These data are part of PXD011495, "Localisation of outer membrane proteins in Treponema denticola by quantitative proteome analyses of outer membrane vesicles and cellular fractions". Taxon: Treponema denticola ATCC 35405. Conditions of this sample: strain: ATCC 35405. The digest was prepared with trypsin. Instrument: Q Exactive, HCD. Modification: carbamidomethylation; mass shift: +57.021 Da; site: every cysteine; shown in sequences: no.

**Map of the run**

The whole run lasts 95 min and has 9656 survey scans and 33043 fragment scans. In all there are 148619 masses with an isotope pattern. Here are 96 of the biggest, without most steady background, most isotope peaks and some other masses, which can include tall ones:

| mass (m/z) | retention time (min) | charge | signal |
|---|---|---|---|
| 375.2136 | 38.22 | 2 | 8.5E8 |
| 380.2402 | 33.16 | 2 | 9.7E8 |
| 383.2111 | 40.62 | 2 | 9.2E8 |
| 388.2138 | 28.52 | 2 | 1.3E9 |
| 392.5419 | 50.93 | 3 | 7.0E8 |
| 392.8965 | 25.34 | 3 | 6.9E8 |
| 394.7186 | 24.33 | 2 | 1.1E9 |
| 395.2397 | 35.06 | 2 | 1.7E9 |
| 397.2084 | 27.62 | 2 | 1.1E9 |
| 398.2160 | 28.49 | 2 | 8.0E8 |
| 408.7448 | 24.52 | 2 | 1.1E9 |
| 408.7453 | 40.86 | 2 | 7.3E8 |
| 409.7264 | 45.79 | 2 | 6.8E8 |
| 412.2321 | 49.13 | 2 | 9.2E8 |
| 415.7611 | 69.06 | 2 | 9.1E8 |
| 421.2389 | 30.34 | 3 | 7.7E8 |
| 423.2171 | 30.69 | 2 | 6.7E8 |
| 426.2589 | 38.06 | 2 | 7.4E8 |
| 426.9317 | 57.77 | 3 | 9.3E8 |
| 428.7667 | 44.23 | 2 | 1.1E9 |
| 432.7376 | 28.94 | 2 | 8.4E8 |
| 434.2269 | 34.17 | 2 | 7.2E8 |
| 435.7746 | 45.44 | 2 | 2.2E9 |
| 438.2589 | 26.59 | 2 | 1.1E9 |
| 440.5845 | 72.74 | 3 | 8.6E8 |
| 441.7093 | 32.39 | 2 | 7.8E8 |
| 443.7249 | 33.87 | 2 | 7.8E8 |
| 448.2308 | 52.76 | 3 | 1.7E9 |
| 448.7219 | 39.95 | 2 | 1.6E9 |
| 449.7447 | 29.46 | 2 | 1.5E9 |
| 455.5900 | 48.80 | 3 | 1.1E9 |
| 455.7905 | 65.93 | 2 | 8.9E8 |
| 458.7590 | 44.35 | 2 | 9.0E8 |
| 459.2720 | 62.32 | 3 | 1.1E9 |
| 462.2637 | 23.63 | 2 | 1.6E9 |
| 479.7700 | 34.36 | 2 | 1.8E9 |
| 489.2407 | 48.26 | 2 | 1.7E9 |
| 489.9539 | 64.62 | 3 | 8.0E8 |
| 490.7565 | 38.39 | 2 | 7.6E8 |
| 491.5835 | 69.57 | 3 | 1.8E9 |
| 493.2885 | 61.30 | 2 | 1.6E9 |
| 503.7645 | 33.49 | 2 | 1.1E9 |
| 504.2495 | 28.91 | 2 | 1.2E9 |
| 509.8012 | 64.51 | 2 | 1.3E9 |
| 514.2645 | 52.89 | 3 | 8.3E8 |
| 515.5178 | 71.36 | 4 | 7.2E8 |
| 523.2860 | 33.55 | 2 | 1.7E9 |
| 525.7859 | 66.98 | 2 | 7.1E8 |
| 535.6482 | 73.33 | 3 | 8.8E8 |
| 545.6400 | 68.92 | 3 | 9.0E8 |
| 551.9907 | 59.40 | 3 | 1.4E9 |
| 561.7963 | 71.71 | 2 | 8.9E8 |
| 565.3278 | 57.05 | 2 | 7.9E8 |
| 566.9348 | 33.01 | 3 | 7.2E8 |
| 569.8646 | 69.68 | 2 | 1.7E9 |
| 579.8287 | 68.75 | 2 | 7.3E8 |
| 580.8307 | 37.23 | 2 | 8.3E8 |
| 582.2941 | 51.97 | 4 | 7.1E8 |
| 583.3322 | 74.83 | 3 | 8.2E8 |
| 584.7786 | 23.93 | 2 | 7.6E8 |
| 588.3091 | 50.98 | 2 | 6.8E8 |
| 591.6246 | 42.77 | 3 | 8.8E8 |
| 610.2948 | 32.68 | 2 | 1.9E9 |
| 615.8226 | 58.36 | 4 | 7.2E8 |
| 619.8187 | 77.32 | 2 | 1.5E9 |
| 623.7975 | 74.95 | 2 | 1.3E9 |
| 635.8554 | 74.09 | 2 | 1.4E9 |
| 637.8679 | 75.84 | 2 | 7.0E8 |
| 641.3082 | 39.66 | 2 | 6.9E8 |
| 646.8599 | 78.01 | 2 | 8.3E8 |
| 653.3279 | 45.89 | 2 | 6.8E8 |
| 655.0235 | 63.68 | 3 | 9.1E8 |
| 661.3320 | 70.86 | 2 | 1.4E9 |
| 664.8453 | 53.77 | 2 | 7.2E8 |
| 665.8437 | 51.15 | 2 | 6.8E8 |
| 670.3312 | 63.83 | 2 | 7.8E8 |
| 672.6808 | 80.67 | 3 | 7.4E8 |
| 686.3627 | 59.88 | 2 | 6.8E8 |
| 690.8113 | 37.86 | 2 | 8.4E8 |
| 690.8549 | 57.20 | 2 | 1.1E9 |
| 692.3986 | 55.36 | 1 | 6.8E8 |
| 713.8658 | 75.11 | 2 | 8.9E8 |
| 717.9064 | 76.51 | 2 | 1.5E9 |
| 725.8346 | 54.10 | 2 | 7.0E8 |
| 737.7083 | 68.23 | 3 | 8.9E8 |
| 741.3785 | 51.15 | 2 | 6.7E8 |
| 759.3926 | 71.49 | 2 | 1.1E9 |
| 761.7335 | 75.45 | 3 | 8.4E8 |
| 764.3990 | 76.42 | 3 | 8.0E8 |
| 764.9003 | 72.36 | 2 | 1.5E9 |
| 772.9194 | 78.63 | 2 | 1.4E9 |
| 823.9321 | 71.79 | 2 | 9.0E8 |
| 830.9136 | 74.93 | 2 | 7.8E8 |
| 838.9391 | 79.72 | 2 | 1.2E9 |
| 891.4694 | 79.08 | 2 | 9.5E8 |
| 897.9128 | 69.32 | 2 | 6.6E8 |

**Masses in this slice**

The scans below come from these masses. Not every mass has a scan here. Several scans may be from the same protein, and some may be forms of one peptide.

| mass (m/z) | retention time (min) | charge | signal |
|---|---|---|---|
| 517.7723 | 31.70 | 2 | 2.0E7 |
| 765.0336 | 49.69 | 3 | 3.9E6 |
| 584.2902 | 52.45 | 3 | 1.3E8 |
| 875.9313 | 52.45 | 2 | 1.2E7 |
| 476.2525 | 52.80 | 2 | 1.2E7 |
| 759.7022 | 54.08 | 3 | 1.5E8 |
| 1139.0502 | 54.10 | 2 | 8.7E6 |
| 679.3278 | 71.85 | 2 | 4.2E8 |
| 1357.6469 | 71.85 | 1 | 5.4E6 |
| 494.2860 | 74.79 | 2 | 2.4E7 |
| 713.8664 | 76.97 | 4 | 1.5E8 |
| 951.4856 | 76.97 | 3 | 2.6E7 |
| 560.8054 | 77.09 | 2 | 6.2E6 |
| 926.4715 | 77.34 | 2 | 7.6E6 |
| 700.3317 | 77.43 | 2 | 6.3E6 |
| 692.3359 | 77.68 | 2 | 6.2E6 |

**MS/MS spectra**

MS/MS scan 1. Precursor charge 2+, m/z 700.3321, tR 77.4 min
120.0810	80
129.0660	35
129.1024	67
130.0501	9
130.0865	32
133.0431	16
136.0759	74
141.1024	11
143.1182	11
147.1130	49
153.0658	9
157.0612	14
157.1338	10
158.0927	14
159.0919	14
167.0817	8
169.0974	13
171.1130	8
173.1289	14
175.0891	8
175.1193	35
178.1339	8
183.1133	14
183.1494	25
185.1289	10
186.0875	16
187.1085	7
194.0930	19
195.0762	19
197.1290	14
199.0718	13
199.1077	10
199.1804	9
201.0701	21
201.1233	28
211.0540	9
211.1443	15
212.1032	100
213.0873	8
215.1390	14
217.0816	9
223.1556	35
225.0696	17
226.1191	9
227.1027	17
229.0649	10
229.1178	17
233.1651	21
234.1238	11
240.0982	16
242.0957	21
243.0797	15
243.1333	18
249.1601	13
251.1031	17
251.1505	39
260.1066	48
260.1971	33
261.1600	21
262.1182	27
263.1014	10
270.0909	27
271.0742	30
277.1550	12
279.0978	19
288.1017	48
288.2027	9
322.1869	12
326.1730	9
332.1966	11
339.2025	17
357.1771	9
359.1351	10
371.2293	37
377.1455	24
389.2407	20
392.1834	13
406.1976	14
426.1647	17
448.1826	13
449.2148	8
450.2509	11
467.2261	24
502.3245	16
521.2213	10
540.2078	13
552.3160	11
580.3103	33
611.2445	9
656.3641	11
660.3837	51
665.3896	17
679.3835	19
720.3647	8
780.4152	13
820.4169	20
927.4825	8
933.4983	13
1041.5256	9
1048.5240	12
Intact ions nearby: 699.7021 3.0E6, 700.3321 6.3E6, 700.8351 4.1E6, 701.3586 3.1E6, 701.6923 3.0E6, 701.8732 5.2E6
Hits:
1. (ac)-NMANFDYIEIK (0.85)
Peak labels:
y1 147.1130
y2 260.1971
y3 389.2407
y4 502.3245
y5 665.3896
y6 780.4152
y7 927.4825
y8 1041.5256
b1 157.0612
b2 288.1017
b3 359.1351
y1-H2O 129.1024
y1-NH3 130.0865
y3-H2O 371.2293
b2-H2O 270.0909
b2-NH3 271.0742
a1 129.0660
a2 260.1066
int NFD 377.1455
int DYI 392.1834
int YIE 406.1976
int FDY 426.1647
int ANFD 448.1826
int DYIE 521.2213
int NFDY 540.2078
imm. F 120.0810
imm. Y 136.0759

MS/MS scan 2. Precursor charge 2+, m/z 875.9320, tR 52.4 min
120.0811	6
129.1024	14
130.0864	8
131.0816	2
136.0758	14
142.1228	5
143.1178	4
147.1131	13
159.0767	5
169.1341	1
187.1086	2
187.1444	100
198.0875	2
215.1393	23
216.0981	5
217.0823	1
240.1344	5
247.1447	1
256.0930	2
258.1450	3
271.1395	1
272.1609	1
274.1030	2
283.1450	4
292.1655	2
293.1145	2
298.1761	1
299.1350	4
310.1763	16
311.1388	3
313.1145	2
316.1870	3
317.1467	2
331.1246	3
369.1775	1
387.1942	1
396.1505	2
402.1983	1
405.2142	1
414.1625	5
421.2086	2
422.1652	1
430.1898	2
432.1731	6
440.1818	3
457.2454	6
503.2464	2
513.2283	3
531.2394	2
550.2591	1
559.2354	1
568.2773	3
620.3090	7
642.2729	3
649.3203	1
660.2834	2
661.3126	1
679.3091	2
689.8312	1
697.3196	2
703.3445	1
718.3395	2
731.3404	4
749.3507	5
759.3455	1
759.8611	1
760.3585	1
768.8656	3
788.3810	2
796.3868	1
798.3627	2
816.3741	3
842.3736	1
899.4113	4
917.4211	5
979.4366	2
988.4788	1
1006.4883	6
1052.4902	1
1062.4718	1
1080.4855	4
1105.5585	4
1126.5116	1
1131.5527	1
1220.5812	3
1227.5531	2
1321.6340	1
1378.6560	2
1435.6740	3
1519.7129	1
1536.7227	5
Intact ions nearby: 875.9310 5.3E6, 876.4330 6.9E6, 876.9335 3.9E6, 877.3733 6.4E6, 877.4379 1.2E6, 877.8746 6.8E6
Hits:
1. TITGGTDVEKEYFYK (0.99)
Peak labels:
y1 147.1131
y2 310.1763
y3 457.2454
y4 620.3090
y5 749.3507
y7 1006.4883
y8 1105.5585
y9 1220.5812
y10 1321.6340
y11 1378.6560
y11++ 689.8312
y12 1435.6740
y12++ 718.3395
y13 1536.7227
y13++ 768.8656
b2 215.1393
b3 316.1870
b11 1131.5527
y1-H2O 129.1024
y1-NH3 130.0864
y2-H2O 292.1655
y5-H2O 731.3404
y7-H2O 988.4788
y13-H2O++ 759.8611
y13-NH3++ 760.3585
b3-H2O 298.1761
a2 187.1444
int TG-CO 131.0816
int TG 159.0767
int TGG-H2O 198.0875
int TGG 216.0981
int TD 217.0823
int EK-H2O 240.1344
int GTD-H2O 256.0930
int EK 258.1450
int ITG 272.1609
int GTD 274.1030
int YF-CO 283.1450
int EY 293.1145
int YF 311.1388
int TGGT 317.1467
int GGTD 331.1246
int KEY 421.2086
int EYF 440.1818
int KEYF 568.2773
imm. F 120.0811
imm. Y 136.0758

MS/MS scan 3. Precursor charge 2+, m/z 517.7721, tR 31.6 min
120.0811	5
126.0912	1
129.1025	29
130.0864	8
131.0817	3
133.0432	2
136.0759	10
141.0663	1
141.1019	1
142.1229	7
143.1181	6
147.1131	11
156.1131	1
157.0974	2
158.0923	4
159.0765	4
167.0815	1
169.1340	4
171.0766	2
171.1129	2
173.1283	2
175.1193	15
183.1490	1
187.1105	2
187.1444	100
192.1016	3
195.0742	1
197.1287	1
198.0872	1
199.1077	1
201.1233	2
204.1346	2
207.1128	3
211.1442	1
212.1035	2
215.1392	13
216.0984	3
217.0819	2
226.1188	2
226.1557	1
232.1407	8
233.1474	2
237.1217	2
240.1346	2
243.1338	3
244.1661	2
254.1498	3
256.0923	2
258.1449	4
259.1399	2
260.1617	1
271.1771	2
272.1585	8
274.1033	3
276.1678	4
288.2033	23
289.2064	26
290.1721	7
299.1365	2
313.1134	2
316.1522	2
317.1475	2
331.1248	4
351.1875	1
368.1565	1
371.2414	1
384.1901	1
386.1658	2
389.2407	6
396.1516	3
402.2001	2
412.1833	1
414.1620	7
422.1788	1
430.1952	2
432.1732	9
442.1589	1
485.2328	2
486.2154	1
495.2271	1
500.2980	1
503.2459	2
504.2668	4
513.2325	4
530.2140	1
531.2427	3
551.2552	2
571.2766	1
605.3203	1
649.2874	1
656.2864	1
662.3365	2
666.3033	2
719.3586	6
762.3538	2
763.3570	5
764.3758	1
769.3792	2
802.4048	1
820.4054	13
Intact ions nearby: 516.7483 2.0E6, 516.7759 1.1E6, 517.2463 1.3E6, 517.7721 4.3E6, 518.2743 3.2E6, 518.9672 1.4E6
Relative to scan 2, the neutral mass is about 716.32 Da lighter. Recurring here: that scan's b2 and y1. Shifted by that mass: scan 2's y7 to 290.1721 (y2 here), y8 to 389.2407 (y3 here), y9 to 504.2668 (y4 here), y10 to 605.3203 (y5 here), y11 to 662.3365 (y6 here).
Hits:
1. TITGGTDVE(me)K (0.90)
Peak labels:
y1 147.1131
y2 290.1721
y3 389.2407
y4 504.2668
y5 605.3203
y6 662.3365
y7 719.3586
y8 820.4054
b2 215.1392
y1-H2O 129.1025
y1-NH3 130.0864
y2-H2O 272.1585
b2-H2O 197.1287
a2 187.1444
int TGG-H2O 198.0872
int TGG 216.0984
int GTD-H2O 256.0923
int GTD 274.1033
int TDV 316.1522
int TGGT 317.1475
int GGTD 331.1248

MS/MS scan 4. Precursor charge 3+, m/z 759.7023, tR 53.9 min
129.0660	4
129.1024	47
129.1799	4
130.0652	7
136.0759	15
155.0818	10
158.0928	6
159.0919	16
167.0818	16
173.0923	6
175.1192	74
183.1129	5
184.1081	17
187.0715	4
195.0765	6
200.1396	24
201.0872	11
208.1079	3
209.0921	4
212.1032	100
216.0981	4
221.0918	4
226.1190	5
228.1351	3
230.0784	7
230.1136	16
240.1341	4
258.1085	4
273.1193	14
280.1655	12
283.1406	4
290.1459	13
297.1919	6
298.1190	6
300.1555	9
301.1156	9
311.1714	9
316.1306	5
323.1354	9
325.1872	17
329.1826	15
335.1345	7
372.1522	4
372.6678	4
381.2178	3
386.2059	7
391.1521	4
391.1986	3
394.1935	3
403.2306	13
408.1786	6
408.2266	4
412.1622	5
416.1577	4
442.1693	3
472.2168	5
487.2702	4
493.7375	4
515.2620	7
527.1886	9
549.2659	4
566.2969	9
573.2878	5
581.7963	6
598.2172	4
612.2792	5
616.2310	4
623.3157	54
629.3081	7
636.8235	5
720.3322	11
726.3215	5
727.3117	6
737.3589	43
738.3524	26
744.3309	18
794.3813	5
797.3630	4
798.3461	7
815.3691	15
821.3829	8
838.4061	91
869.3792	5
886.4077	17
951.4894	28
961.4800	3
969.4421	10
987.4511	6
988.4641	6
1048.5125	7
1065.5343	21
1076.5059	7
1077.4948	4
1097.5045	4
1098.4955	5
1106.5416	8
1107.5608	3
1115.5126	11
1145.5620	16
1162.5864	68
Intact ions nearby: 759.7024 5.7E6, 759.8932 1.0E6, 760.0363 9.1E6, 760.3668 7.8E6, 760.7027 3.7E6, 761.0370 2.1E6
Hits:
1. AKEWNDAATQPNITNGYIDR (0.98)
Peak labels:
y1 175.1192
y2 290.1459
y3 403.2306
y4 566.2969
y5 623.3157
y6 737.3589
y7 838.4061
y8 951.4894
y9 1065.5343
y10 1162.5864
y10++ 581.7963
b2 200.1396
b3 329.1826
b4 515.2620
b5 629.3081
b6 744.3309
b6++ 372.6678
b7 815.3691
b8 886.4077
b9 987.4511
b10 1115.5126
y1-NH3 158.0928
y2-NH3 273.1193
y3-NH3 386.2059
y4-NH3 549.2659
y6-NH3 720.3322
y7-NH3 821.3829
y9-NH3 1048.5125
y10-NH3 1145.5620
y10-NH3++ 573.2878
y11-H2O++ 636.8235
b2-NH3 183.1129
b3-H2O 311.1714
b5-NH3 612.2792
b6-H2O 726.3215
b6-NH3 727.3117
b7-H2O 797.3630
b7-NH3 798.3461
b8-NH3 869.3792
b9-H2O 969.4421
b10-H2O 1097.5045
b10-NH3 1098.4955
a4 487.2702
int AT-H2O 155.0818
int AT 173.0923
int PN-CO 184.1081
int DA 187.0715
int PN 212.1032
int TN 216.0981
int GY 221.0918
int QP 226.1190
int NI 228.1351
int ND 230.0784
int TQ 230.1136
int DAA 258.1085
int EW-H2O 298.1190
int NDA 301.1156
int EW 316.1306
int PNI 325.1872
int NGY 335.1345
int NDAA 372.1522
int WND 416.1577
imm. Y 136.0759
imm. W 159.0919

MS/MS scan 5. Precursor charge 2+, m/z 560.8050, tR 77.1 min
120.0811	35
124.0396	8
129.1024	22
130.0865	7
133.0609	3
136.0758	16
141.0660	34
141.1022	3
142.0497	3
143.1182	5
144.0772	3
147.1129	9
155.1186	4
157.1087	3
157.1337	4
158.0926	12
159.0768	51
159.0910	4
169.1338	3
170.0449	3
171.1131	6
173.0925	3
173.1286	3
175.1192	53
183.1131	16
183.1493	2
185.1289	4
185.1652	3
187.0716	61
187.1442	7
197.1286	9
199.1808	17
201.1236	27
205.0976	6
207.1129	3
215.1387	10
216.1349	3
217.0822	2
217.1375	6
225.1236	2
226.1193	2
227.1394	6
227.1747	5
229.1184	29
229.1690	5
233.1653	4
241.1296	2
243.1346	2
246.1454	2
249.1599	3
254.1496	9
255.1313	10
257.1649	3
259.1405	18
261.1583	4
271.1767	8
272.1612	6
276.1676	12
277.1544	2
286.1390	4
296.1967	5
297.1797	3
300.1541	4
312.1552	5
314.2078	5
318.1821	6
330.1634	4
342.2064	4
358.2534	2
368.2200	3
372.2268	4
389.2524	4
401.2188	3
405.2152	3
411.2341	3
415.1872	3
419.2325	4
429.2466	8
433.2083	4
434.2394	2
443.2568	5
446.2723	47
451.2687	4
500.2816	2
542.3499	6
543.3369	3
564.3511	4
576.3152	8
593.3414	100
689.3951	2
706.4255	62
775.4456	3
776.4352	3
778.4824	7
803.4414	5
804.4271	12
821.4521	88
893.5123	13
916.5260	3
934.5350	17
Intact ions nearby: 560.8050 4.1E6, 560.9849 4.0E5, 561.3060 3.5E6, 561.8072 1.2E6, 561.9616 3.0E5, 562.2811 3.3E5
Hits:
1. GELDLFGLTR (0.99)
Peak labels:
y1 175.1192
y2 276.1676
y3 389.2524
y4 446.2723
y5 593.3414
y6 706.4255
y7 821.4521
y7++ 411.2341
y8 934.5350
b2 187.0716
b3 300.1541
b4 415.1872
y1-H2O 157.1087
y1-NH3 158.0926
y2-NH3 259.1405
y3-NH3 372.2268
y4-NH3 429.2466
y5-NH3 576.3152
y6-NH3 689.3951
y7-H2O 803.4414
y7-NH3 804.4271
y8-H2O 916.5260
a2 159.0768
a3 272.1612
int GL-CO 143.1182
int GL 171.1131
int LT-CO 187.1442
int LT-H2O 197.1286
int LD-CO 201.1236
int FG 205.0976
int LT 215.1387
int EL-H2O 225.1236
int LD 229.1184
int LF-CO 233.1653
int EL 243.1346
int LF 261.1583
int LFG 318.1821
int FGLT 419.2325
int DLFG 433.2083
imm. F 120.0811
Likely interfering peptide: LIDTLLYLR/2 at m/z 560.34, with b2 227.1747, y3 451.2687, y4 564.3511, y6 778.4824, y7 893.5123

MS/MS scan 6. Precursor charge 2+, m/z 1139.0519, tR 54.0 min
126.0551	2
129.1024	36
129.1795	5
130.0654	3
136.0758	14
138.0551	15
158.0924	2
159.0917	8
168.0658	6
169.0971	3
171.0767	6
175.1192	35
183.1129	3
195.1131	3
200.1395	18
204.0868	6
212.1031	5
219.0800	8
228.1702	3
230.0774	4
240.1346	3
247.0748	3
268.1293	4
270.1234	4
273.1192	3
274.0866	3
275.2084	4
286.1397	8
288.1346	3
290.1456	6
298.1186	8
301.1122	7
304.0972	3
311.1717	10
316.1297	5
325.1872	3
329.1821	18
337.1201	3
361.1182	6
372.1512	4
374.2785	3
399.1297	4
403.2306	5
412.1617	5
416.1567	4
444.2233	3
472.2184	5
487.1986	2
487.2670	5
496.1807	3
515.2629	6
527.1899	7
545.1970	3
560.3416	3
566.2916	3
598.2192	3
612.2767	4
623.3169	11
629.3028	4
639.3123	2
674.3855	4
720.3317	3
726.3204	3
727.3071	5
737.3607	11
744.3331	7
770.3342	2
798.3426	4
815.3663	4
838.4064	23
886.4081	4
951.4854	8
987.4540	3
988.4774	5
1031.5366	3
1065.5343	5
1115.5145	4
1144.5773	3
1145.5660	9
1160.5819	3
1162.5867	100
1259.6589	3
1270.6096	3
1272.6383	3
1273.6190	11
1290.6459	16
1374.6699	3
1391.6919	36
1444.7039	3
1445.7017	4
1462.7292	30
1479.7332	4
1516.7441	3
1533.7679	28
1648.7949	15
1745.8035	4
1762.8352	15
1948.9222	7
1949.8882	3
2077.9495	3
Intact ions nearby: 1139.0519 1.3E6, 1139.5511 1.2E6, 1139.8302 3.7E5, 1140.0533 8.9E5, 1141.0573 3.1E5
The same neutral mass as scan 4, at another charge and at about the same time. Recurring here: scan 4's y3, y4, y5, y6, y7, y8, y9 and y10.
Hits:
1. AKEWNDAATQPNITNGYIDR (0.99)
Peak labels:
y1 175.1192
y2 290.1456
y3 403.2306
y4 566.2916
y5 623.3169
y6 737.3607
y7 838.4064
y8 951.4854
y9 1065.5343
y10 1162.5867
y11 1290.6459
y12 1391.6919
y13 1462.7292
y14 1533.7679
y15 1648.7949
y16 1762.8352
y17 1948.9222
y18 2077.9495
b2 200.1395
b3 329.1821
b4 515.2629
b5 629.3028
b6 744.3331
b7 815.3663
b8 886.4081
b9 987.4540
b10 1115.5145
y1-NH3 158.0924
y2-NH3 273.1192
y6-NH3 720.3317
y10-H2O 1144.5773
y10-NH3 1145.5660
y11-H2O 1272.6383
y11-NH3 1273.6190
y12-NH3 1374.6699
y13-NH3 1445.7017
y14-NH3 1516.7441
y16-NH3 1745.8035
b2-NH3 183.1129
b3-H2O 311.1717
b5-NH3 612.2767
b6-H2O 726.3204
b6-NH3 727.3071
b7-NH3 798.3426
a4 487.2670
int PN 212.1031
int ND 230.0774
int EW-CO 288.1346
int EW-H2O 298.1186
int NDA 301.1122
int EW 316.1297
int PNI 325.1872
int NDAA 372.1512
int WND 416.1567
int KEW 444.2233
int EWND 545.1970
imm. Y 136.0758
imm. W 159.0917

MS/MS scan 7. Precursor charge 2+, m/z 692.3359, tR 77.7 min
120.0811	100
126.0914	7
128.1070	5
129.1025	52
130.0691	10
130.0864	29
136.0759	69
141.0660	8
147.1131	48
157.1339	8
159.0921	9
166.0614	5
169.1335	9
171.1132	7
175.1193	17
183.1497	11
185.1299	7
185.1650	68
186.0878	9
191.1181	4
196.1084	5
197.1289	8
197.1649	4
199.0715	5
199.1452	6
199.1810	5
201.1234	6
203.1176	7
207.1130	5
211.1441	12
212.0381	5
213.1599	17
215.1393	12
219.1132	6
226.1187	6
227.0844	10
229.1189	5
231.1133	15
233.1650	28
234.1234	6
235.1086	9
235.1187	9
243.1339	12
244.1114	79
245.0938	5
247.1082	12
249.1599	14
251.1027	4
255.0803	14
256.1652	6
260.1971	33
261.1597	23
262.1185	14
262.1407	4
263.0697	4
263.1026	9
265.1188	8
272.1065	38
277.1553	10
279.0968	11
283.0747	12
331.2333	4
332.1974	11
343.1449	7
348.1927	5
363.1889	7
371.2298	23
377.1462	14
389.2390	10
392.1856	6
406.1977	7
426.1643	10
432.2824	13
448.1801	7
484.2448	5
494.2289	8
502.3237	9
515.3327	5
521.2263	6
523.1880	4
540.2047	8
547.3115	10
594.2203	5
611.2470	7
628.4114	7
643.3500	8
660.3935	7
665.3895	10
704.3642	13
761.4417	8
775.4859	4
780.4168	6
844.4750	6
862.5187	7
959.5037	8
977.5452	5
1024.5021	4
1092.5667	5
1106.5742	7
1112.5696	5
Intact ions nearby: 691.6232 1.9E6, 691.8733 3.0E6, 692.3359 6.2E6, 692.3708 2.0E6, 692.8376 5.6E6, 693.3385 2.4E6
Relative to scan 1, the neutral mass is about 15.99 Da lighter. The peaks in common include that scan's y1, y2, y3, y4, y5 and y6. Shifted by that mass: that scan's b1 to 141.0660, b2 to 272.1065, b3 to 343.1449.
Hits:
1. (+26)-NMANFDYIEIK (0.85)
Peak labels:
y1 147.1131
y2 260.1971
y3 389.2390
y4 502.3237
y5 665.3895
y6 780.4168
y9 1112.5696
b1 141.0660
b2 272.1065
b3 343.1449
y1-H2O 129.1025
y1-NH3 130.0864
y3-H2O 371.2298
y8-NH3 1024.5021
b2-NH3 255.0803
a2 244.1114
int NFD 377.1462
int YIE 406.1977
int FDY 426.1643
int ANFD 448.1801
int DYIE 521.2263
imm. F 120.0811
imm. Y 136.0759

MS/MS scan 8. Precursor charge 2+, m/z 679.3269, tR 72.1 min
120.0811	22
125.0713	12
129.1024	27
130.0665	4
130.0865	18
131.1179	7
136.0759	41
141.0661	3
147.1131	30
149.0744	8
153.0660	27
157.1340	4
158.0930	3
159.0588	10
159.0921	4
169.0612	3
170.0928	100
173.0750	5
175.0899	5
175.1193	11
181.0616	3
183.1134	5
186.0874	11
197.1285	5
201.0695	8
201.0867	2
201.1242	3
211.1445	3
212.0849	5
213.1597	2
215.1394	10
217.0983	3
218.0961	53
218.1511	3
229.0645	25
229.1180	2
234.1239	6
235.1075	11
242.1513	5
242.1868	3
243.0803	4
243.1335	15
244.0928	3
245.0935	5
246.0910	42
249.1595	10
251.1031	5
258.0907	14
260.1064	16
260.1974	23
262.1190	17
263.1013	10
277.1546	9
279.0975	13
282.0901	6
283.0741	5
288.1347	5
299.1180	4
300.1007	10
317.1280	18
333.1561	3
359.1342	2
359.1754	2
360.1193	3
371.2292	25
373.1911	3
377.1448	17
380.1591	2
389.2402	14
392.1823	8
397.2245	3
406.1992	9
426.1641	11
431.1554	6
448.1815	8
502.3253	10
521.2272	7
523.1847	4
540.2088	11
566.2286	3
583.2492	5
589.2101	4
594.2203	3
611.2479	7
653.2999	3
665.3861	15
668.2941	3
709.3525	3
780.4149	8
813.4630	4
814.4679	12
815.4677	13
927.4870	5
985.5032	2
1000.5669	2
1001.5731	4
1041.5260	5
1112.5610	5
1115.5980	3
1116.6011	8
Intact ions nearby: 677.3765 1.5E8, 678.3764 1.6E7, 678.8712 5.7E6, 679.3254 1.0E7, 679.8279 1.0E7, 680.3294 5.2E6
Against scan 7, this peptide measures about 26.02 Da lighter. Shared peaks include scan 7's y1, y2, y3, y4, y5, y6 and y9. Moved by the same mass: scan 7's b2 to 246.0910, b3 to 317.1280.
Hits:
1. NMANFDYIEIK (0.99)
Peak labels:
y1 147.1131
y2 260.1974
y3 389.2402
y4 502.3253
y5 665.3861
y6 780.4149
y7 927.4870
y8 1041.5260
y9 1112.5610
b2 246.0910
b3 317.1280
y1-H2O 129.1024
y1-NH3 130.0865
y2-H2O 242.1868
y3-H2O 371.2292
b2-NH3 229.0645
b3-H2O 299.1180
b3-NH3 300.1007
a2 218.0961
int ANF 333.1561
int NFD 377.1448
int DYI 392.1823
int YIE 406.1992
int FDY 426.1641
int ANFD 448.1815
int DYIE 521.2272
int NFDY 540.2088
imm. F 120.0811
imm. Y 136.0759

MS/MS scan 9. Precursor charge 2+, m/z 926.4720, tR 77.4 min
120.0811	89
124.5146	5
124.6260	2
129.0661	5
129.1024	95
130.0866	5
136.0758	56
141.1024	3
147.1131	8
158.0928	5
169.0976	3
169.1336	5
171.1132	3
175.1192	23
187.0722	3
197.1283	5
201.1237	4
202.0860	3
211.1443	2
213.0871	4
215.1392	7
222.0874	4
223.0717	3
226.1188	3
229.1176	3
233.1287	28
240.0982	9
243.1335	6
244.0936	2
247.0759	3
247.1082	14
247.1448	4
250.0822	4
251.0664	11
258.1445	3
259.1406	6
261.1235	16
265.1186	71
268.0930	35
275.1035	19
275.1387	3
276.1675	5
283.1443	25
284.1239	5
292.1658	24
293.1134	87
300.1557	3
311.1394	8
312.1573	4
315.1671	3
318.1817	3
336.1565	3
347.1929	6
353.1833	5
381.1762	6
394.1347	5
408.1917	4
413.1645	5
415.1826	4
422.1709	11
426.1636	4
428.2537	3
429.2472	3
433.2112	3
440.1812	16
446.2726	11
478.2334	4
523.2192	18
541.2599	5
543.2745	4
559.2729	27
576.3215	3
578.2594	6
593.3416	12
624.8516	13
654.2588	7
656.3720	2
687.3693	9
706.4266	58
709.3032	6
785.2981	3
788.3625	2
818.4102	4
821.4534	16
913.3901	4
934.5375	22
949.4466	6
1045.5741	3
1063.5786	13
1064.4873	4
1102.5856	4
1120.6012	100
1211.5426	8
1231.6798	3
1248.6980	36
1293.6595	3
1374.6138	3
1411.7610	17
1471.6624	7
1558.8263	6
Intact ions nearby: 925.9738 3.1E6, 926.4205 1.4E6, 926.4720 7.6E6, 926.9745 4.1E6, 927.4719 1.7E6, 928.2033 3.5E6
Hits:
1. EYFYKGELDLFGLTR as its M+1 isotope (0.99)
Peak labels:
y1 175.1192
y2 276.1675
y4 446.2726
y5 593.3416
y6 706.4266
y7 821.4534
y8 934.5375
y9 1063.5786
y10 1120.6012
y11 1248.6980
y11++ 624.8516
y12 1411.7610
y13 1558.8263
b2 293.1134
b3 440.1812
b6 788.3625
y1-NH3 158.0928
y2-NH3 259.1406
y4-NH3 429.2472
y9-H2O 1045.5741
y10-H2O 1102.5856
y11-NH3 1231.6798
b2-H2O 275.1035
b3-H2O 422.1709
a2 265.1186
int GL 171.1132
int GE 187.0722
int LT-H2O 197.1283
int LD-CO 201.1237
int LT 215.1392
int LD 229.1176
int EL 243.1335
int YF-CO 283.1443
int YK 292.1658
int GEL 300.1557
int YF 311.1394
int KGE 315.1671
int LFG 318.1817
int GELD 415.1826
int KGEL 428.2537
int DLFG 433.2112
int YKGE 478.2334
imm. F 120.0811
imm. Y 136.0758

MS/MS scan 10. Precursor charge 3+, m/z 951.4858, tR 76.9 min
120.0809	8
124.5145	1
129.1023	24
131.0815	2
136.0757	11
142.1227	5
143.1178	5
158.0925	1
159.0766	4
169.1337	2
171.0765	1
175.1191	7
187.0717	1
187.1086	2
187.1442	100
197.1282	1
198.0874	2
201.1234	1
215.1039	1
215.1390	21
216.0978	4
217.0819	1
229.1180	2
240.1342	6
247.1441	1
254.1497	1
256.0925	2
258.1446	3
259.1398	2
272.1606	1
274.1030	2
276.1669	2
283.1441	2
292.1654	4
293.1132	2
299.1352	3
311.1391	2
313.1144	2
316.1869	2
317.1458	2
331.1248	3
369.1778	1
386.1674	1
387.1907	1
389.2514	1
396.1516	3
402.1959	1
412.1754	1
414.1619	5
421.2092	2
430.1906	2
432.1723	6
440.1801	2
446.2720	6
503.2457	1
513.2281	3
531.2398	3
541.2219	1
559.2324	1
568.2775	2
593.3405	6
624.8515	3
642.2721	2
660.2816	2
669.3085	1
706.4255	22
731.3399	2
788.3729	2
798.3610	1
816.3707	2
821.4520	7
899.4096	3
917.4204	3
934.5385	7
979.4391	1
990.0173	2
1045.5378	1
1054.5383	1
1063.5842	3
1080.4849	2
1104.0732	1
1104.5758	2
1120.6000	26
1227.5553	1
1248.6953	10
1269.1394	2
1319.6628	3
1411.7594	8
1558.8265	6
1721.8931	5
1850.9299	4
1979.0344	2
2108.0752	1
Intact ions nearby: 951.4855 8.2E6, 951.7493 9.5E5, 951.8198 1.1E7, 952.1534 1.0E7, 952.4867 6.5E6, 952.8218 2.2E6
Relative to scan 2, the neutral mass is about 1101.59 Da heavier. Recurring here: that scan's b2 and b3. Shifted by that mass: that scan's y1 to 1248.6953 (y11 here), y2 to 1411.7594 (y12 here), y3 to 1558.8265 (y13 here), y4 to 1721.8931 (y14 here), y5 to 1850.9299 (y15 here).
Hits:
1. TITGGTDVEKEYFYKGELDLFGLTR (0.99)
Peak labels:
y1 175.1191
y2 276.1669
y3 389.2514
y4 446.2720
y5 593.3405
y6 706.4255
y7 821.4520
y8 934.5385
y9 1063.5842
y10 1120.6000
y11 1248.6953
y11++ 624.8515
y12 1411.7594
y13 1558.8265
y14 1721.8931
y15 1850.9299
y16 1979.0344
y16++ 990.0173
y17 2108.0752
y17++ 1054.5383
y18++ 1104.0732
y22++ 1269.1394
y23++ 1319.6628
b2 215.1390
b3 316.1869
y1-NH3 158.0925
y2-NH3 259.1398
y17-H2O++ 1045.5378
b2-H2O 197.1282
a2 187.1442
int TG-CO 131.0815
int TG 159.0766
int GE 187.0717
int DV-CO 187.1086
int TGG-H2O 198.0874
int VE-CO 201.1234
int DV 215.1039
int TGG 216.0978
int TD 217.0819
int VE 229.1180
int EK-H2O 240.1342
int ITG-H2O 254.1497
int GTD-H2O 256.0925
int EK 258.1446
int ITG 272.1606
int GTD 274.1030
int YF-CO 283.1441
int YK 292.1654
int EY 293.1132
int YF 311.1391
int TGGT 317.1458
int GGTD 331.1248
int EKE-H2O 369.1778
int EKE 387.1907
int KEY 421.2092
int EYF 440.1801
int KEYF 568.2775
imm. F 120.0809
imm. Y 136.0757
y18++ M+1 1104.5758

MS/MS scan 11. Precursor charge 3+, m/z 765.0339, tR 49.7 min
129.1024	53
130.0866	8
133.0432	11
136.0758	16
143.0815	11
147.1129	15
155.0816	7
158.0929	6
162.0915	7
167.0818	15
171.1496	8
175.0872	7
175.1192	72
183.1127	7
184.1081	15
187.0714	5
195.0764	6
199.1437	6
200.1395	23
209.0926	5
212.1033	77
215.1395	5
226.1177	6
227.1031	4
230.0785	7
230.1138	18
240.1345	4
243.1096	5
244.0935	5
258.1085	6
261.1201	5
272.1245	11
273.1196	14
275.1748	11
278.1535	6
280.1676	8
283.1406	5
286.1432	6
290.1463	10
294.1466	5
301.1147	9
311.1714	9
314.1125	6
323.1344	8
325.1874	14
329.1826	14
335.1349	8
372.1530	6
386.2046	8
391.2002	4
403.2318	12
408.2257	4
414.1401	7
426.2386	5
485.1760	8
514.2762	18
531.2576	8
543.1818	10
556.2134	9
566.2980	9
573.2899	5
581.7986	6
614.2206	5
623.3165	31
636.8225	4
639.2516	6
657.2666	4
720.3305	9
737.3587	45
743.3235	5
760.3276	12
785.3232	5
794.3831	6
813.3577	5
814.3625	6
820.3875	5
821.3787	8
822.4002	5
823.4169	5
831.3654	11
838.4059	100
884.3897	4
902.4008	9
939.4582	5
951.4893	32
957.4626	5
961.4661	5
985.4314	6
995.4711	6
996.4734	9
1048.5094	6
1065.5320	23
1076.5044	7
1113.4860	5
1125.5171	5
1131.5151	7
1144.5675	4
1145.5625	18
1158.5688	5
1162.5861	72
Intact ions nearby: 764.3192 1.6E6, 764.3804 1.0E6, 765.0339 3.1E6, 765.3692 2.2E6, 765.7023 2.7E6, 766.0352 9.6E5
Relative to scan 6, the neutral mass is about 15.99 Da heavier. Recurring here: scan 6's y3, y4, y5, y6, y7, y8, y9 and y10. Moved by the same mass: that scan's b4 to 531.2576, b6 to 760.3276, b7 to 831.3654, b8 to 902.4008, b10 to 1131.5151.
Hits:
1. AKEW(ox)NDAATQPNITNGYIDR (0.90)
Peak labels:
y1 175.1192
y2 290.1463
y3 403.2318
y4 566.2980
y5 623.3165
y6 737.3587
y7 838.4059
y8 951.4893
y9 1065.5320
y10 1162.5861
y10++ 581.7986
b2 200.1395
b3 329.1826
b4 531.2576
b6 760.3276
b7 831.3654
b8 902.4008
b10 1131.5151
y1-NH3 158.0929
y2-NH3 273.1196
y3-NH3 386.2046
y6-NH3 720.3305
y7-NH3 821.3787
y9-NH3 1048.5094
y10-H2O 1144.5675
y10-NH3 1145.5625
y10-NH3++ 573.2899
y11-H2O++ 636.8225
b2-NH3 183.1127
b3-H2O 311.1714
b6-NH3++ 372.1530
b7-H2O 813.3577
b8-H2O 884.3897
b9-H2O 985.4314
int AA 143.0815
int PN-CO 184.1081
int DA 187.0714
int PN 212.1033
int IT 215.1395
int QP 226.1177
int ND 230.0785
int TQ 230.1138
int DAA 258.1085
int NDA 301.1147
int PNI 325.1874
int NGY 335.1349
int PNIT 426.2386
imm. Y 136.0758

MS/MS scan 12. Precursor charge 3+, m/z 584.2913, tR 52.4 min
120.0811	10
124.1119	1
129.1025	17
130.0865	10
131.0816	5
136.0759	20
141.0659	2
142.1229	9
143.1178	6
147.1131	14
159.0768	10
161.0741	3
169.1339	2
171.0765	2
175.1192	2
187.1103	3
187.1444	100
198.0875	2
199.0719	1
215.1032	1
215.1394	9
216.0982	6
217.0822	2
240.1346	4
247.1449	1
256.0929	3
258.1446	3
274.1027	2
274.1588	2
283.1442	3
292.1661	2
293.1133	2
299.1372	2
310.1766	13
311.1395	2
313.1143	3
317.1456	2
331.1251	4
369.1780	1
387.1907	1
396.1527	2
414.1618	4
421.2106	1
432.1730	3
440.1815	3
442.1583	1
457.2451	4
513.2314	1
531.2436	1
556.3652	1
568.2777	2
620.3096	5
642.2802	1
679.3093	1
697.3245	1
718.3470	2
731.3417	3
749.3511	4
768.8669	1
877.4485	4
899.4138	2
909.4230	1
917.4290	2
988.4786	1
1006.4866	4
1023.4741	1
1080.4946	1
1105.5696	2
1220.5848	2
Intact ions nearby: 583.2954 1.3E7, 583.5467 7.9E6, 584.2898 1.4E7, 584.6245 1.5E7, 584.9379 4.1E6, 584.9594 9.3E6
Same neutral mass as scan 2, in a different charge state and at about the same time. Shared peaks include that scan's y2, y3, y4, y5, y7, y9, y12++ and y13++.
Hits:
1. TITGGTDVEKEYFYK (0.99)
Peak labels:
y1 147.1131
y2 310.1766
y3 457.2451
y4 620.3096
y5 749.3511
y6 877.4485
y7 1006.4866
y9 1220.5848
y12++ 718.3470
y13++ 768.8669
b2 215.1394
y1-H2O 129.1025
y1-NH3 130.0865
y2-H2O 292.1661
y5-H2O 731.3417
y7-H2O 988.4786
a2 187.1444
int TG-CO 131.0816
int TG-H2O 141.0659
int TG 159.0768
int TGG-H2O 198.0875
int TD-H2O 199.0719
int DV 215.1032
int TGG 216.0982
int TD 217.0822
int EK-H2O 240.1346
int GTD-H2O 256.0929
int EK 258.1446
int GTD 274.1027
int YF-CO 283.1442
int EY 293.1133
int YF 311.1395
int TGGT 317.1456
int GGTD 331.1251
int EKE-H2O 369.1780
int EKE 387.1907
int KEY 421.2106
int EYF 440.1815
int KEYF 568.2777
imm. F 120.0811
imm. Y 136.0759

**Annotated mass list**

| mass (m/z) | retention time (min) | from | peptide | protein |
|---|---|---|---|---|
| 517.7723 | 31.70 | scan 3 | TITGGTDVE(me)K | Oligopeptide/dipeptide ABC transporter, periplasmic peptide-binding protein, putative (Q73P15) |
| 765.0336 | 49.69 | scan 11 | AKEW(ox)NDAATQPNITNGYIDR | Oligopeptide/dipeptide ABC transporter, periplasmic peptide-binding protein, putative (Q73P15) |
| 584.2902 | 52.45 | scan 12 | TITGGTDVEKEYFYK | Oligopeptide/dipeptide ABC transporter, periplasmic peptide-binding protein, putative (Q73P15) |
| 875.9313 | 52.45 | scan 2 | TITGGTDVEKEYFYK | Oligopeptide/dipeptide ABC transporter, periplasmic peptide-binding protein, putative (Q73P15) |
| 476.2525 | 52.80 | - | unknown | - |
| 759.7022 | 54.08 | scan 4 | AKEWNDAATQPNITNGYIDR | Oligopeptide/dipeptide ABC transporter, periplasmic peptide-binding protein, putative (Q73P15) |
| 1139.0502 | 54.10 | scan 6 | AKEWNDAATQPNITNGYIDR | Oligopeptide/dipeptide ABC transporter, periplasmic peptide-binding protein, putative (Q73P15) |
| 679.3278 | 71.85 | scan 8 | NMANFDYIEIK | Oligopeptide/dipeptide ABC transporter, periplasmic peptide-binding protein, putative (Q73P15) |
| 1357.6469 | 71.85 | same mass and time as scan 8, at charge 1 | NMANFDYIEIK | Oligopeptide/dipeptide ABC transporter, periplasmic peptide-binding protein, putative (Q73P15) |
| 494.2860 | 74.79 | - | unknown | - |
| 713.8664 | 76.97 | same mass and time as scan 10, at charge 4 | TITGGTDVEKEYFYKGELDLFGLTR | Oligopeptide/dipeptide ABC transporter, periplasmic peptide-binding protein, putative (Q73P15) |
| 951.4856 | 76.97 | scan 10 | TITGGTDVEKEYFYKGELDLFGLTR | Oligopeptide/dipeptide ABC transporter, periplasmic peptide-binding protein, putative (Q73P15) |
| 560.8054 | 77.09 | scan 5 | GELDLFGLTR | Oligopeptide/dipeptide ABC transporter, periplasmic peptide-binding protein, putative (Q73P15) |
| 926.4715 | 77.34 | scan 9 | EYFYKGELDLFGLTR as its M+1 isotope | Oligopeptide/dipeptide ABC transporter, periplasmic peptide-binding protein, putative (Q73P15) |
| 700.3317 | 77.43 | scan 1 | (ac)-NMANFDYIEIK | Oligopeptide/dipeptide ABC transporter, periplasmic peptide-binding protein, putative (Q73P15) |
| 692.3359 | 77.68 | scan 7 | (+26)-NMANFDYIEIK | Oligopeptide/dipeptide ABC transporter, periplasmic peptide-binding protein, putative (Q73P15) |

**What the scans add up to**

- Scans 1, 2, 3, 4, 5, 6, 7, 8, 9, 10, 11 and 12: 7 peptides of Oligopeptide/dipeptide ABC transporter, periplasmic peptide-binding protein, putative (TDE_0985, Q73P15). These scans cover residues 288-343 of its 645 residues.